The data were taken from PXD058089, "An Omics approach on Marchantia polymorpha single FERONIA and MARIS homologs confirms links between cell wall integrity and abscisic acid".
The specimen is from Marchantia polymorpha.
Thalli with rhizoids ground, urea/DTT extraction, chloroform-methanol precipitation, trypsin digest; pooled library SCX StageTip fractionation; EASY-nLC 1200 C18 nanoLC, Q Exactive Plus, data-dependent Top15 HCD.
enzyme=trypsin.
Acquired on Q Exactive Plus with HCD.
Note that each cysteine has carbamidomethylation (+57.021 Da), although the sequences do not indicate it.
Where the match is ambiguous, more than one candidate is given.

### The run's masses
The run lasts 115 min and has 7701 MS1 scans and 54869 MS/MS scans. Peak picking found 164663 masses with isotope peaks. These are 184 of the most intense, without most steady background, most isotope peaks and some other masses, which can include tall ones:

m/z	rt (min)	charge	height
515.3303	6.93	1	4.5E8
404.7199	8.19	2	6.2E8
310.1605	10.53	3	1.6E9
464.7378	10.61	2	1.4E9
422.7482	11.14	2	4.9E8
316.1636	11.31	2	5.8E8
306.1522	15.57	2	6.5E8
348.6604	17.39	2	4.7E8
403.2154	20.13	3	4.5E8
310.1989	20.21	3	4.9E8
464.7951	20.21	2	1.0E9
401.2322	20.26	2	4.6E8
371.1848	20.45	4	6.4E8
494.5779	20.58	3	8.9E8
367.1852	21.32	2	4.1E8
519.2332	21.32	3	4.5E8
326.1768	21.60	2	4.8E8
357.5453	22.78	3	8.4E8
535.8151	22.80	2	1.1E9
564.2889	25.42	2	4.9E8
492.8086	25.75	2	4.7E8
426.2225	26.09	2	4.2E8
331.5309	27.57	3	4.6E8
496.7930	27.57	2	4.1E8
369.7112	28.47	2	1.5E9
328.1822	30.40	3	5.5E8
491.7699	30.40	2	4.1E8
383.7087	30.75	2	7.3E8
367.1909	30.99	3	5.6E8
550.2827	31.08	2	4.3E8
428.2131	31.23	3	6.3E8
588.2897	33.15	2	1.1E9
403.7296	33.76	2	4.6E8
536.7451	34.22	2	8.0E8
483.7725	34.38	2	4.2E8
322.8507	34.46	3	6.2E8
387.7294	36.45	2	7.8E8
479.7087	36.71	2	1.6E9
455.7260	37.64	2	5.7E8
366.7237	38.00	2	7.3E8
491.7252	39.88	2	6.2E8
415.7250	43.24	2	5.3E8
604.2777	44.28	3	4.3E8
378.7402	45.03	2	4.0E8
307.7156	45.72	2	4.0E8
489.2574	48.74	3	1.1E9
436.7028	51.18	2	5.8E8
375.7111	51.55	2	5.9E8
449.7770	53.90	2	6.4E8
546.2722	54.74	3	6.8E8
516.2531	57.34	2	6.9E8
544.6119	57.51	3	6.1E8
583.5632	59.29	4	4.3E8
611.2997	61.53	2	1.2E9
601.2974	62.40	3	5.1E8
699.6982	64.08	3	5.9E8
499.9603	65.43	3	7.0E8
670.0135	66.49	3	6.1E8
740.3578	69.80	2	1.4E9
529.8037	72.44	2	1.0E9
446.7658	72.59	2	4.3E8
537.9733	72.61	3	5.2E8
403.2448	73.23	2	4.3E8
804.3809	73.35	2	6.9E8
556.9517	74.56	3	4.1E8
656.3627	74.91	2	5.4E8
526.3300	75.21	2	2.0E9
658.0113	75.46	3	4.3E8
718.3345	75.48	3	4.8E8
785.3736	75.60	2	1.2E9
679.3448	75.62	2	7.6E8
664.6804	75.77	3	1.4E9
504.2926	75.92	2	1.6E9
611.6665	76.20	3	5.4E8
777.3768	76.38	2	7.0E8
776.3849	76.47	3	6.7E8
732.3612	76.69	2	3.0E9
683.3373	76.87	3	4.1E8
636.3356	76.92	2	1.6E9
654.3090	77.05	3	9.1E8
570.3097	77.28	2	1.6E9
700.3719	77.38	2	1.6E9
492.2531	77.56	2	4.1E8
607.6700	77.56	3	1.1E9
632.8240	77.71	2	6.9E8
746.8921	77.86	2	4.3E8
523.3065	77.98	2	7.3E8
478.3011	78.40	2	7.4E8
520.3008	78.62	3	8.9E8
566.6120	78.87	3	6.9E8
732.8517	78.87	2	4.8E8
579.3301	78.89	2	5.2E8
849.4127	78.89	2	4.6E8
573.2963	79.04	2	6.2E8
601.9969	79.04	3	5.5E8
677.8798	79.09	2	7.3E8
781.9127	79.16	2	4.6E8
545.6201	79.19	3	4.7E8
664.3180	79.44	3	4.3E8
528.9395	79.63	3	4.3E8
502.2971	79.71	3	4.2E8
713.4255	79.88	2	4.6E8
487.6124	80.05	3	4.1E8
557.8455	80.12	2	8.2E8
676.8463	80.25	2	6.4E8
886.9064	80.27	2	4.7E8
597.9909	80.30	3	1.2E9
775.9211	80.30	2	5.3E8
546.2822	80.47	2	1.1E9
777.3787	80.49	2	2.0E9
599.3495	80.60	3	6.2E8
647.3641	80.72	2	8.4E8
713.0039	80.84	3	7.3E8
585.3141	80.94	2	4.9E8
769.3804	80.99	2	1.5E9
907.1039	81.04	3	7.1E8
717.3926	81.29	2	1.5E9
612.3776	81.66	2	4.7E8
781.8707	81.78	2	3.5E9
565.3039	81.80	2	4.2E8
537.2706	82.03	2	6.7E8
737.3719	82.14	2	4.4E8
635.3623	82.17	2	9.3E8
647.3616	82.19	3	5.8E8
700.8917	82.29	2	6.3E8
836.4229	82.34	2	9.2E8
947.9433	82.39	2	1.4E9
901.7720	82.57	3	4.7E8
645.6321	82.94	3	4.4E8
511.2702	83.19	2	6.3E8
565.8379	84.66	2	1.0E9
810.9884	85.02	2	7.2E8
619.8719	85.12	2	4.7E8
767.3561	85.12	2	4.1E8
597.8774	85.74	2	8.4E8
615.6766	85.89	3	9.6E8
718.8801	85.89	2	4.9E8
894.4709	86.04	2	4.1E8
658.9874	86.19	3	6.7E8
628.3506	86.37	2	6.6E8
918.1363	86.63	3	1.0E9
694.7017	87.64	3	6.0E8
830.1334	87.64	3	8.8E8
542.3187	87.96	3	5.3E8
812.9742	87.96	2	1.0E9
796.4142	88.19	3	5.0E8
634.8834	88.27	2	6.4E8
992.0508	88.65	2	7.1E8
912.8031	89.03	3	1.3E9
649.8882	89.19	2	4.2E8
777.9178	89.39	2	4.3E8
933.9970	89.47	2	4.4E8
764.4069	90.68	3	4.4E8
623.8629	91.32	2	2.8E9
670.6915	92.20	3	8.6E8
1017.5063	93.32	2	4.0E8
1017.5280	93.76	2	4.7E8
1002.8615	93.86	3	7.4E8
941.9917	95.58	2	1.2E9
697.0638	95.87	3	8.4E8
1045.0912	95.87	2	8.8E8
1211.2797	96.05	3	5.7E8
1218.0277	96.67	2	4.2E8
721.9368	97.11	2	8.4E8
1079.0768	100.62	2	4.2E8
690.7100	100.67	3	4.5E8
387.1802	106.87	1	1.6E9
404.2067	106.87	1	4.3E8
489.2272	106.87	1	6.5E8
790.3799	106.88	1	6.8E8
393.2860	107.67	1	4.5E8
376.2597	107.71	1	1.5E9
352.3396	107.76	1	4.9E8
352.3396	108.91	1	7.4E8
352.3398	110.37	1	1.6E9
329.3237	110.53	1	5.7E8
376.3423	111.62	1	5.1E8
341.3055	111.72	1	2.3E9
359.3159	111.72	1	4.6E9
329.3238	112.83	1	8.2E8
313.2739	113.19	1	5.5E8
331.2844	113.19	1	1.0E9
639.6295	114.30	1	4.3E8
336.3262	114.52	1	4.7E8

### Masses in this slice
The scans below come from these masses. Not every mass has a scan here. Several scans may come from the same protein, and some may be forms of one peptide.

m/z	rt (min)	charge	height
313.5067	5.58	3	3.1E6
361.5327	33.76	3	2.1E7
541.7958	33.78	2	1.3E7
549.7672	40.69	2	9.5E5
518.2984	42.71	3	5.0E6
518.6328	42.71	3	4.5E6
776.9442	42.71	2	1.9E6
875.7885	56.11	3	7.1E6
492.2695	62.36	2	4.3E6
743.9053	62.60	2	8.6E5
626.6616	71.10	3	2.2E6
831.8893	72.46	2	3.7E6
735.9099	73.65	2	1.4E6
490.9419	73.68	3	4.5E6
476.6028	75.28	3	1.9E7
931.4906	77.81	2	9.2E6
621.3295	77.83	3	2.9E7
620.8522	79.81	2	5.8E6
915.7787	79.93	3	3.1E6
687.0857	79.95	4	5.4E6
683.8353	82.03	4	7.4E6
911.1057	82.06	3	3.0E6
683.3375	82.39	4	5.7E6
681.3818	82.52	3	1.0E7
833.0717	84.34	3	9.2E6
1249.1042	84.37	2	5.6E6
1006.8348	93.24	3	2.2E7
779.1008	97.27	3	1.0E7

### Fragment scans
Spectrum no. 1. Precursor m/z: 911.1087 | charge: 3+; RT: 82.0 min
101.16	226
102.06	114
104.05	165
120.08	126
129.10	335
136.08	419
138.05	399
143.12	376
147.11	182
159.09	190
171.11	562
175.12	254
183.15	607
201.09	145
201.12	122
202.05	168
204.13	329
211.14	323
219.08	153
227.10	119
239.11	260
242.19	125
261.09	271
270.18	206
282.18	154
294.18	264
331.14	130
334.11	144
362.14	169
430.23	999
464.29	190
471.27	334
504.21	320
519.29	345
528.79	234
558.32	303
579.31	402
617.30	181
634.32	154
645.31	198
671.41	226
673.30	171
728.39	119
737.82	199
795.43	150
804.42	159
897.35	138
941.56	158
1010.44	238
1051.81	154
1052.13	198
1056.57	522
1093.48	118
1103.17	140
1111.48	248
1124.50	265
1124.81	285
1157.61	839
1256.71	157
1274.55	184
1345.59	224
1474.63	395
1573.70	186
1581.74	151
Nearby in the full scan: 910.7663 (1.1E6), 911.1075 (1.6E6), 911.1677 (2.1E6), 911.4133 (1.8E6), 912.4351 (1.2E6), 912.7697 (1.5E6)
Marked peaks: 147.11 y1 +K | 204.13 y2 +G | 430.23 y4 +PE | 558.32 y5 +K | 671.41 y6 +L | 471.27 y9++ +GNV | 1056.57 y10 +N[+0.9840] | 528.79 y10++ | 1157.61 y11 +T | 579.31 y11++ | 261.09 b2 +ME | 362.14 b3 +T | 897.35 b7 | 1010.44 b8 +I | 1111.48 b9 +T | 1274.55 b10 +Y | 1345.59 b11 +A | 673.30 b11++ | 1474.63 b12 +E | 737.82 b12++ | 1573.70 b13 +V | 129.10 y1-H2O | 1093.48 b9-H2O | 201.09 internal AE | 201.12 internal VT | 227.10 internal PE | 242.19 internal LK | 102.06 Imm-E | 104.05 Imm-M | 136.08 Imm-Y | 159.09 Imm-W
Top hit: METPDHWITYAEVTN[+0.9840]GNVLKPEGK via the M+1 peak (90%)

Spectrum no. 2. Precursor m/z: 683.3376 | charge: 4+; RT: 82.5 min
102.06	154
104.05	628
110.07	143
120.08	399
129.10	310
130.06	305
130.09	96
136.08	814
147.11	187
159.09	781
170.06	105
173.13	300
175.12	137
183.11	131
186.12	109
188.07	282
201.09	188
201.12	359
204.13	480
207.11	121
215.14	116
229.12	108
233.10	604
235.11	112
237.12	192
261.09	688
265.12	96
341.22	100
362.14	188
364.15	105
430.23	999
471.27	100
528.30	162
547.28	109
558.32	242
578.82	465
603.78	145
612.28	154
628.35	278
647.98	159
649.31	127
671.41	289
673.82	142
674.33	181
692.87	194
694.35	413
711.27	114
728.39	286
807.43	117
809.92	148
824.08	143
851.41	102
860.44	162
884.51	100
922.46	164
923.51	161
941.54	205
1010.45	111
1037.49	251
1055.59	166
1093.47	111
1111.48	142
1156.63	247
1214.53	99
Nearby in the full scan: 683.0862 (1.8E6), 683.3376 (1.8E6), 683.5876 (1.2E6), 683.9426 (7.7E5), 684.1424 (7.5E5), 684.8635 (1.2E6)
Marked peaks: 147.11 y1 +K | 204.13 y2 +G | 430.23 y4 +PE | 558.32 y5 +K | 671.41 y6 +L | 884.51 y8 +NV | 941.54 y9 +G | 471.27 y9++ | 1055.59 y10 +N | 528.30 y10++ | 1156.63 y11 +T | 578.82 y11++ | 628.35 y12++ +V | 692.87 y13++ +E | 728.39 y14++ +A | 809.92 y15++ +Y | 860.44 y16++ +T | 261.09 b2 +ME | 362.14 b3 +T | 711.27 b6 +PDH | 1111.48 b9 +WIT | 129.10 y1-H2O | 130.09 y1-NH3 | 186.12 y2-H2O | 1093.47 b9-H2O | 233.10 a2 | 173.13 internal VT-CO | 183.11 internal VT-H2O | 201.09 internal AE | 201.12 internal VT | 207.11 internal YA-CO | 215.14 internal IT | 229.12 internal EV | 235.11 internal YA | 237.12 internal TY-CO | 265.12 internal TY | 364.15 internal YAE | 649.31 internal PDHWI | 102.06 Imm-E | 104.05 Imm-M | 110.07 Imm-H | 136.08 Imm-Y | 159.09 Imm-W
Top hit: METPDHWITYAEVTNGNVLKPEGK via the M+1 peak (99%)

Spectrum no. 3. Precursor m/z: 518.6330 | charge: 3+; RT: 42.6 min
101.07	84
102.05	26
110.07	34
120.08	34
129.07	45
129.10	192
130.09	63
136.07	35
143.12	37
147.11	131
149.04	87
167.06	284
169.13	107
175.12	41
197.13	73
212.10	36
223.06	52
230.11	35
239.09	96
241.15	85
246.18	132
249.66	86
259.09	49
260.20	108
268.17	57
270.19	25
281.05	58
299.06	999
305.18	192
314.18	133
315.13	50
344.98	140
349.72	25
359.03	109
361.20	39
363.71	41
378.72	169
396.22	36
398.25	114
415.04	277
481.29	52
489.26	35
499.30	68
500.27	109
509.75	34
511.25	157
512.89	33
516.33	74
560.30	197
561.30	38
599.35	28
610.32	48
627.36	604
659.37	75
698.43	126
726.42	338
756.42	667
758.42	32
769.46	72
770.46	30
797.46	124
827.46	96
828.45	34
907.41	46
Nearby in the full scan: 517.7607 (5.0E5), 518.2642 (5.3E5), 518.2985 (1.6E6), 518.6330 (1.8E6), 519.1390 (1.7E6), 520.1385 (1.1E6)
Marked peaks: 147.11 y1 +K | 246.18 y2 +V | 361.20 y3 +D | 489.26 y4 +Q | 560.30 y5 +A | 659.37 y6 +V | 756.42 y7 +P | 378.72 y7++ | 827.46 y8 +A | 270.19 b2 +RL | 398.25 b3 +Q | 499.30 b4 +T | 627.36 b5 +Q | 314.18 b5++ | 726.42 b6 +V | 363.71 b6++ | 797.46 b7 +A | 129.10 y1-H2O | 130.09 y1-NH3 | 481.29 b4-H2O | 241.15 b4-H2O++ | 305.18 b5-H2O++ | 698.43 a6 | 769.46 a7 | 169.13 internal PV-CO | 197.13 internal PV | 212.10 internal QT-H2O | 230.11 internal QT | 268.17 internal VAP | 315.13 internal AQD | 511.25 internal PVAQD | 610.32 internal PVAQDV | 101.07 Imm-Q
Top hit: RLQTQVAPVAQDVK via the M+1 peak (99%)

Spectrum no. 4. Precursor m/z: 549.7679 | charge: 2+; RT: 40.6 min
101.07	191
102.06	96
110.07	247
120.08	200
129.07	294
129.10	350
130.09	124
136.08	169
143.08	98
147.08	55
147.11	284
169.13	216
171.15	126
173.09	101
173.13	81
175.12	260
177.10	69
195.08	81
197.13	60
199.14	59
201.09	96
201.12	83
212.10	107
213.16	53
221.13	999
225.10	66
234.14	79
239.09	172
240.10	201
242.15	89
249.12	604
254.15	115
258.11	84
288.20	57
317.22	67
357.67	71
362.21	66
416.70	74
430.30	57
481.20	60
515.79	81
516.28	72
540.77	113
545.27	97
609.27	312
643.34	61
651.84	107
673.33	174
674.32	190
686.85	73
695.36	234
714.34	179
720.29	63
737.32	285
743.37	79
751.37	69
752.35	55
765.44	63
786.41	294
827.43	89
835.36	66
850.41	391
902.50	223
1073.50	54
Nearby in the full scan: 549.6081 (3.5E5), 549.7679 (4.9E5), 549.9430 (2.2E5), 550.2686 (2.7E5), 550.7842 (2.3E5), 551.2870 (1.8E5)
Marked peaks: 175.12 y1 +R | 609.27 y5 | 737.32 y6 +Q | 850.41 y7 +L | 249.12 b2 +TF | 362.21 b3 +L | 545.27 y5-CH4SO | 673.33 y6-CH4SO | 720.29 y6-NH3 | 786.41 y7-CH4SO | 416.70 y7-H2O++ | 221.13 a2 | 101.07 Imm-Q | 120.08 Imm-F
Top hit: TFLQTM[+15.9949]ADR (98%)

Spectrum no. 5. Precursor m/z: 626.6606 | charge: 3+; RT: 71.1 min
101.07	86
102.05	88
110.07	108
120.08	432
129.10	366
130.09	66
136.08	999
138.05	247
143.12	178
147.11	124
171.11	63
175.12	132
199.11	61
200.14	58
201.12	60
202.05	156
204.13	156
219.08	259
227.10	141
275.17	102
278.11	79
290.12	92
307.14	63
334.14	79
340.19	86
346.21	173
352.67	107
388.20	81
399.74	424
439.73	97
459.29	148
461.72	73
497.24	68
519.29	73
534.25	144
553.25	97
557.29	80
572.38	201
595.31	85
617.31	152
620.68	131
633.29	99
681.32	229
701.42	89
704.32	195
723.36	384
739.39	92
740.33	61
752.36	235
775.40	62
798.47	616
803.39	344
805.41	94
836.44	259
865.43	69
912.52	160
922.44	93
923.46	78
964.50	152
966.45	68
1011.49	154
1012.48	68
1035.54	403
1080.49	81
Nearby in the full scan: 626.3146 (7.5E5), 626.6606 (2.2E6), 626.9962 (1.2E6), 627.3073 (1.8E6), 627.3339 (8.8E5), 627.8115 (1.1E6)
Marked peaks: 147.11 y1 +K | 204.13 y2 +G | 275.17 y3 +A | 346.21 y4 +A | 459.29 y5 +L | 572.38 y6 +L | 701.42 y7 +E | 798.47 y8 +P | 399.74 y8++ | 912.52 y9 +N | 171.11 b2 +GL | 557.29 b5 +KEE | 704.32 b6 +M[+15.9949] | 352.67 b6++ | 803.39 b7 +V | 966.45 b8 +Y | 1080.49 b9 +N | 129.10 y1-H2O | 130.09 y1-NH3 | 739.39 b7-CH4SO | 143.12 a2 | 775.40 a7 | 199.11 internal PE-CO | 227.10 internal PE | 278.11 internal YN | 340.19 internal PEL | 102.05 Imm-E | 136.08 Imm-Y
Top hit: GLKEEM[+15.9949]VYNPELLAAGK (99%)

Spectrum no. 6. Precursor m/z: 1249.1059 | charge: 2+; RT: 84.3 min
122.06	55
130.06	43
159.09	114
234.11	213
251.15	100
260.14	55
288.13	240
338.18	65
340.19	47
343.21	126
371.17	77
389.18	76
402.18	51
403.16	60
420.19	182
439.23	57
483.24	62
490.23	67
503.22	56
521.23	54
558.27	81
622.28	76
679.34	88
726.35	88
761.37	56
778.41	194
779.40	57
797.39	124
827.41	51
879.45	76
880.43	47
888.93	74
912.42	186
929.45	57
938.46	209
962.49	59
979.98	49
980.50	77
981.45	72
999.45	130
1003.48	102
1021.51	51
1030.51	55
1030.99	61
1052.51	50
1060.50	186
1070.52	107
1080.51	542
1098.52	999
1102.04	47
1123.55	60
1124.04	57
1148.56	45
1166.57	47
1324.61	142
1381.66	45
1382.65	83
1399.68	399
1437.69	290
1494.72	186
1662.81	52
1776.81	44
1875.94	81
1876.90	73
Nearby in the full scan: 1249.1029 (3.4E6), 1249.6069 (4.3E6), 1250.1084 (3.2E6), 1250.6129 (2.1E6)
Marked peaks: 234.11 y2 +TN | 420.19 y3 +W | 521.23 y4 +T | 622.28 y5 +T | 1003.48 y9 | 1060.50 y10 +G | 1399.68 y13 +PEL | 251.15 b2 +IH | 338.18 b3 +S | 558.27 b5 +YG | 726.35 b7 +PA | 797.39 b8 +A | 912.42 b9 +D | 999.45 b10 +S | 1098.52 b11 +V | 1324.61 b13 +PE | 1437.69 b14 +L | 1494.72 b15 +G | 1662.81 b17 +PA | 888.93 b18++ +N | 938.46 b19++ +V | 402.18 y3-H2O | 403.16 y3-NH3 | 503.22 y4-H2O | 1381.66 y13-H2O | 1382.65 y13-NH3 | 483.24 b4-H2O | 1080.51 b11-H2O | 929.45 b19-H2O++ | 979.98 b20-H2O++ | 1030.51 b21-H2O++ | 1030.99 b21-NH3++ | 1123.55 b22-H2O++ | 1124.04 b22-NH3++ | 1070.52 a11 | 260.14 internal TW-CO | 288.13 internal TW | 340.19 internal PEL | 371.17 internal TTW-H2O | 389.18 internal TTW | 490.23 internal TTWT | 159.09 Imm-W
Top hit: IHSYGPAADSVPELGPANVTTWTN (99%)

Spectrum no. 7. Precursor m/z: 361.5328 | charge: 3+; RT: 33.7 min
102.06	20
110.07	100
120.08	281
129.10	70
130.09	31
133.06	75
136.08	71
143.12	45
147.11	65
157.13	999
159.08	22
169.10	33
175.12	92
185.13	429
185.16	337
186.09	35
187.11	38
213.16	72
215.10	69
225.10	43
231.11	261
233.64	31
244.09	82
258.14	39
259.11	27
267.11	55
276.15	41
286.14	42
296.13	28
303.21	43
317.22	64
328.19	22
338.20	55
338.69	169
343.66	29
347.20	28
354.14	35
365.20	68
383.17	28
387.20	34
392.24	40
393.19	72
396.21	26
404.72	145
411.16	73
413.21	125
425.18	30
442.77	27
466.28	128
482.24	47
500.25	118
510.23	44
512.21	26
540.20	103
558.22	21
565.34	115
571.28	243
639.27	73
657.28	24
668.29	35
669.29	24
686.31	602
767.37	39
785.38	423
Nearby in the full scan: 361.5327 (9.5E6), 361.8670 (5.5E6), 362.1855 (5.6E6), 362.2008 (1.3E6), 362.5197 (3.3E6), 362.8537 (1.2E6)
Marked peaks: 147.11 y1 +K | 276.15 y2 +E | 413.21 y3 +H | 500.25 y4 +S | 571.28 y5 +A | 286.14 y5++ | 686.31 y6 +D | 343.66 y6++ | 785.38 y7 +V | 393.19 y7++ | 185.13 b2 +LA | 129.10 y1-H2O | 130.09 y1-NH3 | 258.14 y2-H2O | 482.24 y4-H2O | 668.29 y6-H2O | 669.29 y6-NH3 | 767.37 y7-H2O | 157.13 a2 | 159.08 internal AS | 185.16 internal IV-CO | 187.11 internal VD-CO | 213.16 internal IV | 215.10 internal VD | 225.10 internal SH | 267.11 internal HE | 296.13 internal ASH | 328.19 internal IVD | 354.14 internal SHE | 411.16 internal DASH | 425.18 internal ASHE | 102.06 Imm-E | 110.07 Imm-H
Top hit: LAIVDASHEK (99%)

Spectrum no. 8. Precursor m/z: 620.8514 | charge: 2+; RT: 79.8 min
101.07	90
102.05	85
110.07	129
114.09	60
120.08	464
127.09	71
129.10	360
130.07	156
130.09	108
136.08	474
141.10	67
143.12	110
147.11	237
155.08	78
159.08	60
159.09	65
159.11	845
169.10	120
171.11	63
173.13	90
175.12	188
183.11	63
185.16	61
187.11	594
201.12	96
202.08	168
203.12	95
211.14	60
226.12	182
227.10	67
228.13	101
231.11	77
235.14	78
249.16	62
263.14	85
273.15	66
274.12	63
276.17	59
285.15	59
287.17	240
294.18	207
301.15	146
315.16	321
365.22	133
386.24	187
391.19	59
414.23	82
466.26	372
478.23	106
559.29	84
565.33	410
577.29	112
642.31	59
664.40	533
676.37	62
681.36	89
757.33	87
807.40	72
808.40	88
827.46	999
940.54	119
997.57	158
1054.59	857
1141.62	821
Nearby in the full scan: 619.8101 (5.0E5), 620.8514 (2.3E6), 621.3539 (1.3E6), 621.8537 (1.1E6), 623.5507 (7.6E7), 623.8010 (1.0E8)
Marked peaks: 147.11 y1 +K | 294.18 y2 +F | 365.22 y3 +A | 466.26 y4 +T | 565.33 y5 +V | 664.40 y6 +V | 827.46 y7 +Y | 940.54 y8 +L | 997.57 y9 +G | 1054.59 y10 +G | 1141.62 y11 +S | 187.11 b2 +VS | 301.15 b4 +GG | 414.23 b5 +L | 577.29 b6 +Y | 676.37 b7 +V | 129.10 y1-H2O | 130.09 y1-NH3 | 276.17 y2-H2O | 169.10 b2-H2O | 226.12 b3-H2O | 559.29 b6-H2O | 159.11 a2 | 273.15 a4 | 386.24 a5 | 143.12 internal GL-CO | 171.11 internal GL | 173.13 internal VT-CO | 183.11 internal VT-H2O | 201.12 internal VT | 202.08 internal SGG | 228.13 internal GGL | 235.14 internal YV-CO | 263.14 internal YV | 315.16 internal SGGL | 120.08 Imm-F | 136.08 Imm-Y
Top hit: VSGGLYVVTAFK (99%)

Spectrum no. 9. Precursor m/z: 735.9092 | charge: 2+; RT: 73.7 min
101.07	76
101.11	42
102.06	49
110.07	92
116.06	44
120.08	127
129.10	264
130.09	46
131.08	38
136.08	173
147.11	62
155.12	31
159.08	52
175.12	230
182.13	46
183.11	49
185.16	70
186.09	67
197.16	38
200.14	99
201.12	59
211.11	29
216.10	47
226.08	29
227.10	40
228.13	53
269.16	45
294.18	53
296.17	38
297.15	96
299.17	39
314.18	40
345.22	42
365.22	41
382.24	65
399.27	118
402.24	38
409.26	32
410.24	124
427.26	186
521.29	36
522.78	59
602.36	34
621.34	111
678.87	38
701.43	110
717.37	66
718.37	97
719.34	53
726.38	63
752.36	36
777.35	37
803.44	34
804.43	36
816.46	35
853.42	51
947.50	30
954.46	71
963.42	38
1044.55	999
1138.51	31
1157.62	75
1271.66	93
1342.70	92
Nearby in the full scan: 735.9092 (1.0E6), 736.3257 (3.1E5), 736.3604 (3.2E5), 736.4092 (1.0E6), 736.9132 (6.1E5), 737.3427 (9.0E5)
Marked peaks: 175.12 y1 +R | 602.36 y6 | 701.43 y7 +V | 816.46 y8 +D | 947.50 y9 +M | 1044.55 y10 +P | 522.78 y10++ | 1157.62 y11 +L | 1271.66 y12 +N | 1342.70 y13 +A | 200.14 b2 +KA | 314.18 b3 +N | 427.26 b4 +L | 182.13 b2-H2O | 183.11 b2-NH3 | 296.17 b3-H2O | 297.15 b3-NH3 | 409.26 b4-H2O | 410.24 b4-NH3 | 752.36 b7-H2O | 101.11 a1 | 399.27 a4 | 186.09 internal AN | 228.13 internal NL | 299.17 internal ANL
Top hit: KANLPMDVATAIAR (99%)

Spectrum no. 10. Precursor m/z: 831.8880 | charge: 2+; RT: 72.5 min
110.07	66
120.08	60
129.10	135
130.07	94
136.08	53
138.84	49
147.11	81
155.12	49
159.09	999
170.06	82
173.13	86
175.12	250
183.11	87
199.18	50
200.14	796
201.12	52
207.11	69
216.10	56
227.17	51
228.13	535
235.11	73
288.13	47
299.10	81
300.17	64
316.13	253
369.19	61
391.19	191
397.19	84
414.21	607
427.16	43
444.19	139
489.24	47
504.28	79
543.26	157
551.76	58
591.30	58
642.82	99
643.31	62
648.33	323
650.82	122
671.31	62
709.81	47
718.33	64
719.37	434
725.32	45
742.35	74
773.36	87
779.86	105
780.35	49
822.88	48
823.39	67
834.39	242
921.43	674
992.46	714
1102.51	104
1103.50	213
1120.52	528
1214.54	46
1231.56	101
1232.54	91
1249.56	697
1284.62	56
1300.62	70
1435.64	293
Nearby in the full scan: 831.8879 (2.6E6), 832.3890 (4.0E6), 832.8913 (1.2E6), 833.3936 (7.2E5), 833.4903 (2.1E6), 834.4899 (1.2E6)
Marked peaks: 175.12 y1 +R | 391.19 y3 +SE | 504.28 y4 +I | 591.30 y5 +S | 648.33 y6 +G | 719.37 y7 +A | 834.39 y8 +D | 921.43 y9 +S | 992.46 y10 +A | 1120.52 y11 +Q | 1249.56 y12 +E | 1435.64 y13 +W | 718.33 y13++ | 228.13 b2 +NL | 414.21 b3 +W | 543.26 b4 +E | 671.31 b5 +Q | 742.35 b6 +A | 1102.51 y11-H2O | 1103.50 y11-NH3 | 551.76 y11-H2O++ | 1231.56 y12-H2O | 1232.54 y12-NH3 | 709.81 y13-NH3++ | 397.19 b3-NH3 | 725.32 b6-NH3 | 200.14 a2 | 822.88 parent-H2O++ | 173.13 internal SI-CO | 183.11 internal SI-H2O | 201.12 internal SI | 216.10 internal AGS | 288.13 internal WE-CO | 300.17 internal LW | 316.13 internal WE | 444.19 internal WEQ | 159.09 Imm-W | 823.39 parent-H2O++ iso1
Top hit: NLWEQASDAGSISER (99%)

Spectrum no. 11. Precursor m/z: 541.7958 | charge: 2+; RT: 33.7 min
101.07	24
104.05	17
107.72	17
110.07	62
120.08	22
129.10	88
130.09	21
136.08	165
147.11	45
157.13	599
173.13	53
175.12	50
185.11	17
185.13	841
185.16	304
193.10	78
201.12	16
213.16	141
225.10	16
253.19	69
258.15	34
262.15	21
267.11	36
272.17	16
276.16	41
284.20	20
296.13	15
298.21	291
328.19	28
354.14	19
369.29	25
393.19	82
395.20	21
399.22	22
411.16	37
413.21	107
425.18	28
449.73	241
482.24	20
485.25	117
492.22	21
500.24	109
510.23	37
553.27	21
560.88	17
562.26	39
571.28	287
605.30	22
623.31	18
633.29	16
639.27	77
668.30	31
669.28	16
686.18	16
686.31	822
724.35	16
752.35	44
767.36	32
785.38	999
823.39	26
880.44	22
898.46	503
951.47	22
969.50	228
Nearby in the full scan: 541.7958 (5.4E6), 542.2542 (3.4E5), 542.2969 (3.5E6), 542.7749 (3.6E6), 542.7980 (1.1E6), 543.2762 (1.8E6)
Same neutral mass as scan 7, at another charge and at about the same time. The peaks in common include scan 7's y1, y2, y3, y4, y5, y6, y7 and y7++.
Marked peaks: 147.11 y1 +K | 276.16 y2 +E | 413.21 y3 +H | 500.24 y4 +S | 571.28 y5 +A | 686.31 y6 +D | 785.38 y7 +V | 393.19 y7++ | 898.46 y8 +I | 449.73 y8++ | 969.50 y9 +A | 485.25 y9++ | 185.13 b2 +LA | 298.21 b3 +I | 129.10 y1-H2O | 130.09 y1-NH3 | 258.15 y2-H2O | 395.20 y3-H2O | 482.24 y4-H2O | 553.27 y5-H2O | 668.30 y6-H2O | 669.28 y6-NH3 | 767.36 y7-H2O | 880.44 y8-H2O | 157.13 a2 | 185.16 internal IV-CO | 213.16 internal IV | 225.10 internal SH | 267.11 internal HE | 284.20 internal AIV | 296.13 internal ASH | 328.19 internal IVD | 399.22 internal AIVD | 411.16 internal DASH | 425.18 internal ASHE | 110.07 Imm-H
Top hit: LAIVDASHEK (99%)

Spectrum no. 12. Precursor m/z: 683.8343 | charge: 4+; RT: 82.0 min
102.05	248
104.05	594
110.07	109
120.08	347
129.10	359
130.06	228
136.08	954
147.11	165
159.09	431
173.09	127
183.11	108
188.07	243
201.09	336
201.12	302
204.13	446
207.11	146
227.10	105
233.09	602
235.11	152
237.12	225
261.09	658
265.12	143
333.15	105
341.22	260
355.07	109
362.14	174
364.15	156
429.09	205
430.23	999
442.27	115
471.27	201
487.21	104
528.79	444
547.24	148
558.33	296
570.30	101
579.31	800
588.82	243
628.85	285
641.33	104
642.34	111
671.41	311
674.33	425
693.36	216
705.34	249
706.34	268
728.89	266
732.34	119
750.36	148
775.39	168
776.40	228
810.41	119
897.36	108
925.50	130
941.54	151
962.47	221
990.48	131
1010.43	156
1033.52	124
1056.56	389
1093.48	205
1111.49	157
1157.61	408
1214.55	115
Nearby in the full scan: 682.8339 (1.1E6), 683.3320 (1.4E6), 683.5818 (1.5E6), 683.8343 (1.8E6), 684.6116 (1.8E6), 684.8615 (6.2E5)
Marked peaks: 147.11 y1 +K | 204.13 y2 +G | 430.23 y4 +PE | 558.33 y5 +K | 671.41 y6 +L | 941.54 y9 +GNV | 471.27 y9++ | 1056.56 y10 +N[+0.9840] | 528.79 y10++ | 1157.61 y11 +T | 579.31 y11++ | 628.85 y12++ +V | 693.36 y13++ +E | 728.89 y14++ +A | 810.41 y15++ +Y | 261.09 b2 +ME | 362.14 b3 +T | 897.36 b7 | 1010.43 b8 +I | 1111.49 b9 +T | 129.10 y1-H2O | 570.30 y11-H2O++ | 1093.48 b9-H2O | 547.24 b9-H2O++ | 233.09 a2 | 173.09 internal AE-CO | 183.11 internal VT-H2O | 201.09 internal AE | 201.12 internal VT | 207.11 internal YA-CO | 227.10 internal PE | 235.11 internal YA | 237.12 internal TY-CO | 265.12 internal TY | 364.15 internal YAE | 750.36 internal PDHWIT | 102.05 Imm-E | 104.05 Imm-M | 110.07 Imm-H | 136.08 Imm-Y | 159.09 Imm-W
Top hit: METPDHWITYAEVTN[+0.9840]GNVLKPEGK via the M+2 peak (90%)

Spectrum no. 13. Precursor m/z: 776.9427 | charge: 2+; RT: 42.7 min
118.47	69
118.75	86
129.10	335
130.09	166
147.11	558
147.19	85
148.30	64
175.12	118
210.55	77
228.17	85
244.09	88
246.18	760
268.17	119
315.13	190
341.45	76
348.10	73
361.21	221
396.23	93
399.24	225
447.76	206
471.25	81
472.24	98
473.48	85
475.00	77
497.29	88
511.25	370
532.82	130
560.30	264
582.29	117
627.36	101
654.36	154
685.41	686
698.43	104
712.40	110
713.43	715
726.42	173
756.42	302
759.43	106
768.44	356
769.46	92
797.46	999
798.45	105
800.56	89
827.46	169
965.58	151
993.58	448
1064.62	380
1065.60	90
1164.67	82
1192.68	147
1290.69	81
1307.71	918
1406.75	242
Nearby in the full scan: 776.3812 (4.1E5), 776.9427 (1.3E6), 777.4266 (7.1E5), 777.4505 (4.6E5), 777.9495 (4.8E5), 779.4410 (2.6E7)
Marked peaks: 147.11 y1 +K | 246.18 y2 +V | 361.21 y3 +D | 560.30 y5 +AQ | 756.42 y7 +PV | 827.46 y8 +A | 627.36 b5 | 726.42 b6 +V | 797.46 b7 +A | 399.24 b7++ | 447.76 b8++ +P | 993.58 b9 +V | 497.29 b9++ | 1064.62 b10 +A | 532.82 b10++ | 1192.68 b11 +Q | 1307.71 b12 +D | 654.36 b12++ | 129.10 y1-H2O | 130.09 y1-NH3 | 228.17 y2-H2O | 471.25 y4-H2O | 472.24 y4-NH3 | 1290.69 b12-NH3 | 698.43 a6 | 768.44 parent-NH3++ | 244.09 internal QD | 268.17 internal VAP | 315.13 internal AQD | 396.23 internal QVAP | 511.25 internal PVAQD
Top hit: RLQTQVAPVAQDVK (99%)

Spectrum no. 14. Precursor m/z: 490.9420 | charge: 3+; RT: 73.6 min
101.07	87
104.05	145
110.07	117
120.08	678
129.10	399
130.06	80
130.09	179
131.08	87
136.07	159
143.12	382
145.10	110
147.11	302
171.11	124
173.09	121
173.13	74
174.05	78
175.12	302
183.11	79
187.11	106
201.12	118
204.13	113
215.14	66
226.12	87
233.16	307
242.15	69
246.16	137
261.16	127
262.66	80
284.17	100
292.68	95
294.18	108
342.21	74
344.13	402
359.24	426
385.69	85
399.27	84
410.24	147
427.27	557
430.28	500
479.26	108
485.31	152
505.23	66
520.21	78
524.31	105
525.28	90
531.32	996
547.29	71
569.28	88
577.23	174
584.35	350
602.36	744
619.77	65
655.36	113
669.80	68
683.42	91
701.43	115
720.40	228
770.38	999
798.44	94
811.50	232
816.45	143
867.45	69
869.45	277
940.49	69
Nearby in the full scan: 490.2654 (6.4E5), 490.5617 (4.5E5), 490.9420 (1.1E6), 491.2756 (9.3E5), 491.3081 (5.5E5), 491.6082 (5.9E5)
Same neutral mass as scan 9, in a different charge state and at about the same time. Shared peaks include scan 9's b4, y1, y6, y7 and y8.
Marked peaks: 175.12 y1 +R | 246.16 y2 +A | 359.24 y3 +I | 430.28 y4 +A | 531.32 y5 +T | 602.36 y6 +A | 701.43 y7 +V | 816.45 y8 +D | 427.27 b4 | 524.31 b5 +P | 262.66 b5++ | 770.38 b7 +MD | 385.69 b7++ | 869.45 b8 +V | 940.49 b9 +A | 342.21 y3-NH3 | 584.35 y6-H2O | 292.68 y6-H2O++ | 683.42 y7-H2O | 798.44 y8-H2O | 183.11 b2-NH3 | 410.24 b4-NH3 | 399.27 a4 | 143.12 internal VA-CO | 145.10 internal AT-CO | 171.11 internal VA | 173.09 internal AT | 344.13 internal PMD | 104.05 Imm-M
Top hit: KANLPMDVATAIAR (99%)

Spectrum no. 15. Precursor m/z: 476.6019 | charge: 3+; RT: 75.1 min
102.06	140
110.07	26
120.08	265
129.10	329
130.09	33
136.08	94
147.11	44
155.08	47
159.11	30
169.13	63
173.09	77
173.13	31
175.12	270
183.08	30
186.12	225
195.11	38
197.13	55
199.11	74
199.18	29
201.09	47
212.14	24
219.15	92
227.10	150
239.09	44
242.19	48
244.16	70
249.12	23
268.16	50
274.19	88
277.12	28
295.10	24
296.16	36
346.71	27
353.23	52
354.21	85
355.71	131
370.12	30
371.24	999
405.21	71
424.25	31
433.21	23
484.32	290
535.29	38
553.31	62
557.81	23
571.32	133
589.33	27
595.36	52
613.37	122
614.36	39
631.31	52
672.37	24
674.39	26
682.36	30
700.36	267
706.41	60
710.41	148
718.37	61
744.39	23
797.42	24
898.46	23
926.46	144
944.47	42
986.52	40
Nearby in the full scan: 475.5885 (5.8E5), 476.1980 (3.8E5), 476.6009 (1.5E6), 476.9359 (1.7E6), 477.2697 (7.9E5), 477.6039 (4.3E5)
Marked peaks: 175.12 y1 +R | 274.19 y2 +V | 371.24 y3 +P | 186.12 y3++ | 484.32 y4 +L | 613.37 y5 +E | 710.41 y6 +P | 355.71 y6++ | 986.52 y8 +FE | 557.81 y9++ +K | 614.36 y10++ +I | 201.09 b2 +EA | 589.33 b5 +IKF | 718.37 b6 +E | 944.47 b8 +PE | 353.23 y3-H2O | 354.21 y3-NH3 | 595.36 y5-H2O | 346.71 y6-H2O++ | 183.08 b2-H2O | 296.16 b3-H2O | 424.25 b4-H2O | 571.32 b5-H2O | 700.36 b6-H2O | 797.42 b7-H2O | 926.46 b8-H2O | 102.06 a1 | 173.09 a2 | 169.13 internal PV-CO | 197.13 internal PV | 199.11 internal EP-CO | 227.10 internal EP | 242.19 internal IK | 249.12 internal FE-CO | 277.12 internal FE | 405.21 internal KFE | 120.08 Imm-F
Top hit: EAIKFEPELPVR (99%)

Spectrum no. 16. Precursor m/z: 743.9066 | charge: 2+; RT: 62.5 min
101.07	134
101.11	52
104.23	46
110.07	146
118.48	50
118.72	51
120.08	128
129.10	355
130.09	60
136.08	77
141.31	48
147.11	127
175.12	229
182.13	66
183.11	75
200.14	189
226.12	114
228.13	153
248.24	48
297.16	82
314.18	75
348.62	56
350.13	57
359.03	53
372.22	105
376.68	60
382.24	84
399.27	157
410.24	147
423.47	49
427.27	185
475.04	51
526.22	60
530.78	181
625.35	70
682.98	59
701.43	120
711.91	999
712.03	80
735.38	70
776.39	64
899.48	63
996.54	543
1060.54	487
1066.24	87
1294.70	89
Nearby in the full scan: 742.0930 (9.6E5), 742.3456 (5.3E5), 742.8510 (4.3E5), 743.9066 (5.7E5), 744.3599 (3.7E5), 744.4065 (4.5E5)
Against scan 14, this peptide measures about 15.99 Da heavier. Recurring here: scan 14's b4, y1 and y7.
Marked peaks: 175.12 y1 +R | 701.43 y7 | 1060.54 y10 +PM[+15.9949]D | 530.78 y10++ | 200.14 b2 +KA | 314.18 b3 +N | 427.27 b4 +L | 996.54 y10-CH4SO | 182.13 b2-H2O | 183.11 b2-NH3 | 297.16 b3-NH3 | 410.24 b4-NH3 | 1294.70 b13-H2O | 101.11 a1 | 399.27 a4 | 711.91 parent-CH4SO++
Top hit: KANLPM[+15.9949]DVATAIAR (90%)

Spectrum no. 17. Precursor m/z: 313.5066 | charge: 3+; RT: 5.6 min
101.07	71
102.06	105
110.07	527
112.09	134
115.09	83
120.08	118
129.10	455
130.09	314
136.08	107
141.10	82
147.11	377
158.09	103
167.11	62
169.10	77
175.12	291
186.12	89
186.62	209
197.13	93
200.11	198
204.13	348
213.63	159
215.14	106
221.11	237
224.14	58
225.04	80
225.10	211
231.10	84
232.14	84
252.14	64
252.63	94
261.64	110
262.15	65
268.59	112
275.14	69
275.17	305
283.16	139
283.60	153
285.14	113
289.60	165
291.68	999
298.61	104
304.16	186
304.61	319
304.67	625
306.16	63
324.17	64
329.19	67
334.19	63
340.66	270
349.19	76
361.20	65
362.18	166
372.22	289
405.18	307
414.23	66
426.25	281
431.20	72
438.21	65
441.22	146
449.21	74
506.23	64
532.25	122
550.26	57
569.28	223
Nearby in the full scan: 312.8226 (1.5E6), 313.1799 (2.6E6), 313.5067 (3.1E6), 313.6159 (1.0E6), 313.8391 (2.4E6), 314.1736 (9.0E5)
Marked peaks: 147.11 y1 +K | 204.13 y2 +G | 275.17 y3 +A | 372.22 y4 +P | 186.62 y4++ | 349.19 y7++ +HST | 129.10 y1-H2O | 130.09 y1-NH3 | 186.12 y2-H2O | 224.14 b2-H2O | 361.20 b3-H2O | 362.18 b3-NH3 | 449.21 b4-NH3 | 550.26 b5-NH3 | 275.14 b5-H2O++ | 101.07 a1 | 110.07 Imm-H
Top hit: QLHSTPAGK (99%)

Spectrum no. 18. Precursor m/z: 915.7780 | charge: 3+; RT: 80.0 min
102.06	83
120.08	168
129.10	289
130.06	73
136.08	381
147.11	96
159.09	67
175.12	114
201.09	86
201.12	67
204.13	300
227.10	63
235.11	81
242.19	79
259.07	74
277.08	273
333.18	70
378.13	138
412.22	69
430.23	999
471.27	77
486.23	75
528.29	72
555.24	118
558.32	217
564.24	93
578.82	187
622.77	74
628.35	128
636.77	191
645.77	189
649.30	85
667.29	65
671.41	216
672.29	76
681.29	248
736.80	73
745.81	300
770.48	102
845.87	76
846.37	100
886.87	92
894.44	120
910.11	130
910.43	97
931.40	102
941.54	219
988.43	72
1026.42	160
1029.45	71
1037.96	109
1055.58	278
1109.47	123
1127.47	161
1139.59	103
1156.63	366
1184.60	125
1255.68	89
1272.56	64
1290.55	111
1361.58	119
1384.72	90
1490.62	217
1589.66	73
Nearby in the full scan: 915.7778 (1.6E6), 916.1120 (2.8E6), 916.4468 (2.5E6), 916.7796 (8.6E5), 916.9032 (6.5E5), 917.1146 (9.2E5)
Marked peaks: 147.11 y1 +K | 204.13 y2 +G | 333.18 y3 +E | 430.23 y4 +P | 558.32 y5 +K | 671.41 y6 +L | 770.48 y7 +V | 941.54 y9 +GN | 471.27 y9++ | 1055.58 y10 +N | 528.29 y10++ | 1156.63 y11 +T | 578.82 y11++ | 628.35 y12++ +V | 1184.60 y21++ | 277.08 b2 +M[+15.9949]E | 378.13 b3 +T | 1026.42 b8 | 1127.47 b9 +T | 564.24 b9++ | 1290.55 b10 +Y | 645.77 b10++ | 1361.58 b11 +A | 681.29 b11++ | 1490.62 b12 +E | 745.81 b12++ | 845.87 b14++ +VT | 931.40 b16++ +NG | 988.43 b17++ +N | 1037.96 b18++ +V | 129.10 y1-H2O | 412.22 y4-H2O | 1139.59 y11-NH3 | 259.07 b2-H2O | 1109.47 b9-H2O | 555.24 b9-H2O++ | 636.77 b10-H2O++ | 672.29 b11-H2O++ | 736.80 b12-H2O++ | 1029.45 b18-NH3++ | 894.44 parent-CH4SO+++ | 910.11 parent-NH3+++ | 201.09 internal AE | 201.12 internal VT | 227.10 internal PE | 235.11 internal YA | 242.19 internal LK | 102.06 Imm-E | 136.08 Imm-Y | 159.09 Imm-W | 846.37 b14++ iso1
Top hit: M[+15.9949]ETPDHWITYAEVTNGNVLKPEGK (99%)

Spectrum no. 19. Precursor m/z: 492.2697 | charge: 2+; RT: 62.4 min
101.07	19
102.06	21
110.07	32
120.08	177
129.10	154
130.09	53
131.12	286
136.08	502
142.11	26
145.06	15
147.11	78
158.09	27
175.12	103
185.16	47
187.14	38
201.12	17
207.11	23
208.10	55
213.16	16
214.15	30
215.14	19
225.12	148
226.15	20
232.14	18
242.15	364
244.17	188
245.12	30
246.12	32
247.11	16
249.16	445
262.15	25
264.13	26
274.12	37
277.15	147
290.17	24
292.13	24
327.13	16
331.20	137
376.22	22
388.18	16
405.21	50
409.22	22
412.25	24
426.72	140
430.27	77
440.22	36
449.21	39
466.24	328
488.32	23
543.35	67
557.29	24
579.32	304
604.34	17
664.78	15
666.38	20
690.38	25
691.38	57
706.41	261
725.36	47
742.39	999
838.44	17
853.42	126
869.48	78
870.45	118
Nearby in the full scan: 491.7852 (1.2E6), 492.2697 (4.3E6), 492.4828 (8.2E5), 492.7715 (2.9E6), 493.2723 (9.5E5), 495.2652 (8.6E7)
Marked peaks: 175.12 y1 +R | 262.15 y2 +S | 409.22 y3 +F | 466.24 y4 +G | 579.32 y5 +I | 290.17 y5++ | 742.39 y6 +Y | 870.45 y7 +Q | 242.15 b2 +IQ | 405.21 b3 +Y | 158.09 y1-NH3 | 245.12 y2-NH3 | 449.21 y4-NH3 | 725.36 y6-NH3 | 853.42 y7-NH3 | 426.72 y7-H2O++ | 225.12 b2-NH3 | 388.18 b3-NH3 | 214.15 a2 | 249.16 internal YI-CO | 264.13 internal QY-CO | 277.15 internal YI | 292.13 internal QY | 101.07 Imm-Q | 120.08 Imm-F | 136.08 Imm-Y
Top hit: IQYIGFSR (99%)

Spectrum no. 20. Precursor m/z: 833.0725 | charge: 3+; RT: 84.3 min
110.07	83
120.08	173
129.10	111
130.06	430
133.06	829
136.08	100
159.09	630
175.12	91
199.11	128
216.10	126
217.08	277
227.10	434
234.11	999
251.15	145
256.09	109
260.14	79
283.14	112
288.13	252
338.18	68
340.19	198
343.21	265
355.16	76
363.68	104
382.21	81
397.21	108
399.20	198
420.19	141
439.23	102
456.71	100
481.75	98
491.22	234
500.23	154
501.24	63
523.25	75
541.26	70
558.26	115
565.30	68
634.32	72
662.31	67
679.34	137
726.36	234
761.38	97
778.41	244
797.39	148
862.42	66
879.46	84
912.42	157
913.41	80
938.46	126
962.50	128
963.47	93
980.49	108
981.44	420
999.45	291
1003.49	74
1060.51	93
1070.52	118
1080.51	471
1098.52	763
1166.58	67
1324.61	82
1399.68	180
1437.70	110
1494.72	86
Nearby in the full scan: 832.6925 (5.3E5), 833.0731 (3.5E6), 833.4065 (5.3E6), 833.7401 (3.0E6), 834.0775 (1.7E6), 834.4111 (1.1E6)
The same neutral mass as scan 6, at another charge and at about the same time. The peaks in common include that scan's b14, b15, b19++, y2, y3, y9, y10 and y13.
Marked peaks: 133.06 y1 +N | 234.11 y2 +T | 420.19 y3 +W | 1003.49 y9 | 1060.51 y10 +G | 1399.68 y13 +PEL | 251.15 b2 +IH | 338.18 b3 +S | 501.24 b4 +Y | 558.26 b5 +G | 726.36 b7 +PA | 363.68 b7++ | 797.39 b8 +A | 399.20 b8++ | 912.42 b9 +D | 456.71 b9++ | 999.45 b10 +S | 500.23 b10++ | 1098.52 b11 +V | 1324.61 b13 +PE | 1437.70 b14 +L | 1494.72 b15 +G | 938.46 b19++ | 216.10 y2-H2O | 217.08 y2-NH3 | 981.44 b10-H2O | 491.22 b10-H2O++ | 1080.51 b11-H2O | 1070.52 a11 | 199.11 internal PE-CO | 227.10 internal PE | 260.14 internal TW-CO | 283.14 internal PAN | 288.13 internal TW | 355.16 internal PAAD | 382.21 internal PANV | 397.21 internal PELG | 541.26 internal PAADSV | 565.30 internal PELGPA | 110.07 Imm-H | 136.08 Imm-Y | 159.09 Imm-W
Top hit: IHSYGPAADSVPELGPANVTTWTN (99%)

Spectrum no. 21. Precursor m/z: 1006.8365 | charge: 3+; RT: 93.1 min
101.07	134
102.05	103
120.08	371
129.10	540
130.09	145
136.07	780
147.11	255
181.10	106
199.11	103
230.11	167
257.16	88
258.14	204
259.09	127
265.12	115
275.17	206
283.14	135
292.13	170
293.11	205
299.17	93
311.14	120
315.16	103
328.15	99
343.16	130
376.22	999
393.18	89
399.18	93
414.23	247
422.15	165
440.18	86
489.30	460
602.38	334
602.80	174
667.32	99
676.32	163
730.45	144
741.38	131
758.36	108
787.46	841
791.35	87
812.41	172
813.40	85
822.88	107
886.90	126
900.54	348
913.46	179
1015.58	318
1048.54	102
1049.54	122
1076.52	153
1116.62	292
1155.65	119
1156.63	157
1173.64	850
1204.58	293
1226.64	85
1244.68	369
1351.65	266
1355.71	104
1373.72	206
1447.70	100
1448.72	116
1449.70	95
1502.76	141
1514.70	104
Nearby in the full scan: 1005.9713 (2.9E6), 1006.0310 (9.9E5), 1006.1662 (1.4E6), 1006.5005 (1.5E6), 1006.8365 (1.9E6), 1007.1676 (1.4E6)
Marked peaks: 147.11 y1 +K | 275.17 y2 +Q | 376.22 y3 +T | 489.30 y4 +L | 602.38 y5 +L | 730.45 y6 +Q | 787.46 y7 +G | 900.54 y8 +L | 1015.58 y9 +D | 1116.62 y10 +T | 1173.64 y11 +G | 1244.68 y12 +A | 1373.72 y13 +E | 1502.76 y14 +E | 414.23 b4 | 741.38 b7 +PTE | 812.41 b8 +A | 913.46 b9 +T | 1076.52 b10 +Y | 1204.58 b11 +Q | 602.80 b11++ | 1351.65 b12 +F | 676.32 b12++ | 1514.70 b13 +Y | 886.90 b15++ +EE | 129.10 y1-H2O | 130.09 y1-NH3 | 257.16 y2-H2O | 258.14 y2-NH3 | 1156.63 y11-NH3 | 1355.71 y13-H2O | 199.11 b4-NH3++ | 667.32 b12-H2O++ | 230.11 internal TQ | 259.09 internal EE | 265.12 internal TY | 283.14 internal FY-CO | 292.13 internal YQ | 293.11 internal YE | 311.14 internal FY | 315.16 internal KGE | 328.15 internal EPT | 393.18 internal TYQ | 399.18 internal PTEA | 422.15 internal YEE | 440.18 internal FYE | 101.07 Imm-Q | 102.05 Imm-E | 120.08 Imm-F | 136.07 Imm-Y
Top hit: VKGEPTEATYQFYEEAGTDLGQLLTQK via the M+2 peak (99%)

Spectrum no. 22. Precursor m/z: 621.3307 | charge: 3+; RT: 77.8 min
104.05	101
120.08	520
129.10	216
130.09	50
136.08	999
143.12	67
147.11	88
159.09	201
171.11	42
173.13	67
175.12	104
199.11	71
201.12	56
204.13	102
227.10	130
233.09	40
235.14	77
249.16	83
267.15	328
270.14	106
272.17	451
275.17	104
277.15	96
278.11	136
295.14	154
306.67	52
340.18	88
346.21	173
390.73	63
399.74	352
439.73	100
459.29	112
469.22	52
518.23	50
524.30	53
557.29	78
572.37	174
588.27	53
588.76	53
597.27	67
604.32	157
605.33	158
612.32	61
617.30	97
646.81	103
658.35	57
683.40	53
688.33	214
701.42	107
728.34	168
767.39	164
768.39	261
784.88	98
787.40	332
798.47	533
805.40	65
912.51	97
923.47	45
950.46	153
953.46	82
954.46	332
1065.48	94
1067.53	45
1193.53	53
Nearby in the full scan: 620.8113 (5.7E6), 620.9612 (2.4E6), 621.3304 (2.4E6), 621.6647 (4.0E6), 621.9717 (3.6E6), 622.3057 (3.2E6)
Against scan 5, this peptide measures about 15.99 Da lighter. Recurring here: scan 5's y3, y4, y5, y6, y7, y8, y8++ and y9. Moved by the same mass: scan 5's b6 to 688.33, b7 to 787.40, b8 to 950.46.
Marked peaks: 147.11 y1 +K | 204.13 y2 +G | 275.17 y3 +A | 346.21 y4 +A | 459.29 y5 +L | 572.37 y6 +L | 701.42 y7 +E | 798.47 y8 +P | 399.74 y8++ | 912.51 y9 +N | 171.11 b2 +GL | 557.29 b5 +KEE | 688.33 b6 +M | 787.40 b7 +V | 950.46 b8 +Y | 129.10 y1-H2O | 130.09 y1-NH3 | 683.40 y7-H2O | 390.73 y8-H2O++ | 270.14 b5-H2O++ | 143.12 a2 | 199.11 internal PE-CO | 227.10 internal PE | 278.11 internal YN | 340.18 internal PEL | 518.23 internal KEEM | 524.30 internal PELLA | 104.05 Imm-M | 136.08 Imm-Y
Top hit: GLKEEMVYNPELLAAGK (99%)

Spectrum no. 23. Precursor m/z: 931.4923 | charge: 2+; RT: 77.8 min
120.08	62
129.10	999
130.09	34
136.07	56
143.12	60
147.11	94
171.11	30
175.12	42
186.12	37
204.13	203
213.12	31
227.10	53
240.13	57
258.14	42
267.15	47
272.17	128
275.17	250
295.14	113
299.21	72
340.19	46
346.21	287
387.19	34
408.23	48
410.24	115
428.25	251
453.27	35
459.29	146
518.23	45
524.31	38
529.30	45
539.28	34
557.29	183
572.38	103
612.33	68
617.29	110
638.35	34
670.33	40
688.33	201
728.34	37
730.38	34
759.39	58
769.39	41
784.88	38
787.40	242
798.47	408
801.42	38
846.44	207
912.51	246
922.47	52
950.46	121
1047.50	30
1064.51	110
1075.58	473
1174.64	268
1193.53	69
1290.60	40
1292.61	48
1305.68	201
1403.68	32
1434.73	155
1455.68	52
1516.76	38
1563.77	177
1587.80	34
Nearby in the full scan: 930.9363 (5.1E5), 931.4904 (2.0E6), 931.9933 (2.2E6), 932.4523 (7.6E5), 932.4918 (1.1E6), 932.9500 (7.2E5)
The same neutral mass as scan 22, in a different charge state and at about the same time. Recurring here: that scan's y1, y2, y3, y4, y5, y6, y8 and y9.
Marked peaks: 147.11 y1 +K | 204.13 y2 +G | 275.17 y3 +A | 346.21 y4 +A | 459.29 y5 +L | 572.38 y6 +L | 798.47 y8 +PE | 912.51 y9 +N | 1075.58 y10 +Y | 1174.64 y11 +V | 1305.68 y12 +M | 1434.73 y13 +E | 1563.77 y14 +E | 846.44 y15++ +K | 171.11 b2 +GL | 299.21 b3 +K | 428.25 b4 +E | 557.29 b5 +E | 688.33 b6 +M | 787.40 b7 +V | 950.46 b8 +Y | 1064.51 b9 +N | 1290.60 b11 +PE | 1403.68 b12 +L | 1516.76 b13 +L | 1587.80 b14 +A | 129.10 y1-H2O | 130.09 y1-NH3 | 186.12 y2-H2O | 258.14 y3-NH3 | 410.24 b4-H2O | 539.28 b5-H2O | 670.33 b6-H2O | 769.39 b7-H2O | 143.12 a2 | 529.30 a5 | 922.47 a8 | 227.10 internal PE | 340.19 internal PEL | 387.19 internal KEE | 453.27 internal PELL | 518.23 internal KEEM | 524.31 internal PELLA | 136.07 Imm-Y
Top hit: GLKEEMVYNPELLAAGK (99%)

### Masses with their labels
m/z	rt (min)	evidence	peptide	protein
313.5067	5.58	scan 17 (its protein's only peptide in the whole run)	QLHSTPAGK	FGFR1 oncogene partner (FOP) N-terminal dimerisation domain-containing protein (A0AAF6B4X5) (rests on one peptide)
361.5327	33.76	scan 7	LAIVDASHEK	Flavodoxin-like domain-containing protein (A0A176WRJ6)
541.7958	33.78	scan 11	LAIVDASHEK	Flavodoxin-like domain-containing protein (A0A176WRJ6)
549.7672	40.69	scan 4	TFLQTM[+15.9949]ADR	GIY-YIG domain-containing protein (A0A176WC33)
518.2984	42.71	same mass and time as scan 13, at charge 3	RLQTQVAPVAQDVK	Flavodoxin-like domain-containing protein (A0A176WRJ6)
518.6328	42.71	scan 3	RLQTQVAPVAQDVK via the M+1 peak	Flavodoxin-like domain-containing protein (A0A176WRJ6)
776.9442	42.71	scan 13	RLQTQVAPVAQDVK	Flavodoxin-like domain-containing protein (A0A176WRJ6)
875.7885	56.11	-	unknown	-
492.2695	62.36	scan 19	IQYIGFSR	GIY-YIG domain-containing protein (A0A176WC33)
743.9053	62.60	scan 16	KANLPM[+15.9949]DVATAIAR	Flavodoxin-like domain-containing protein (A0A176WRJ6)
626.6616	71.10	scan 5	GLKEEM[+15.9949]VYNPELLAAGK	GIY-YIG domain-containing protein (A0A176WC33)
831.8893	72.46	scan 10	NLWEQASDAGSISER	GIY-YIG domain-containing protein (A0A176WC33)
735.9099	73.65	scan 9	KANLPMDVATAIAR	Flavodoxin-like domain-containing protein (A0A176WRJ6)
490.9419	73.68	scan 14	KANLPMDVATAIAR	Flavodoxin-like domain-containing protein (A0A176WRJ6)
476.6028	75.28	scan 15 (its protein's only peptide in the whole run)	EAIKFEPELPVR	SWIRM domain-containing protein (A0A176VPI6) (rests on one peptide)
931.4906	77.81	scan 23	GLKEEMVYNPELLAAGK	GIY-YIG domain-containing protein (A0A176WC33)
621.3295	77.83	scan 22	GLKEEMVYNPELLAAGK	GIY-YIG domain-containing protein (A0A176WC33)
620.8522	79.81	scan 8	VSGGLYVVTAFK	Flavodoxin-like domain-containing protein (A0A176WRJ6)
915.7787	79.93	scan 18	M[+15.9949]ETPDHWITYAEVTNGNVLKPEGK	Flavodoxin-like domain-containing protein (A0A176WRJ6)
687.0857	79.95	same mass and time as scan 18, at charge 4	M[+15.9949]ETPDHWITYAEVTNGNVLKPEGK	Flavodoxin-like domain-containing protein (A0A176WRJ6)
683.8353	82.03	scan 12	METPDHWITYAEVTN[+0.9840]GNVLKPEGK via the M+2 peak	Flavodoxin-like domain-containing protein (A0A176WRJ6)
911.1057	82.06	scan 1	METPDHWITYAEVTN[+0.9840]GNVLKPEGK via the M+1 peak	Flavodoxin-like domain-containing protein (A0A176WRJ6)
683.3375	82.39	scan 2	METPDHWITYAEVTNGNVLKPEGK via the M+1 peak	Flavodoxin-like domain-containing protein (A0A176WRJ6)
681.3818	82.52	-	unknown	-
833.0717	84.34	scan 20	IHSYGPAADSVPELGPANVTTWTN	GIY-YIG domain-containing protein (A0A176WC33)
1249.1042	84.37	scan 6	IHSYGPAADSVPELGPANVTTWTN	GIY-YIG domain-containing protein (A0A176WC33)
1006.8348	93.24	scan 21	VKGEPTEATYQFYEEAGTDLGQLLTQK via the M+2 peak	Flavodoxin-like domain-containing protein (A0A176WRJ6)
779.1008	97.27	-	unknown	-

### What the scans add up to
- Scans 1, 2, 3, 7, 8, 9, 11, 12, 13, 14, 16, 18 and 21: 6 peptides of Flavodoxin-like domain-containing protein (AXG93_4461s1430, A0A176WRJ6). These scans cover residues 100-113, 147-156, 469-495, 502-527 and 627-650 of its 662 residues.
- Scans 4, 5, 6, 10, 19, 20, 22 and 23: 5 peptides of GIY-YIG domain-containing protein (AXG93_4295s1590, A0A176WC33). These scans cover residues 127-134, 192-206, 218-243 and 395-418 of its 418 residues.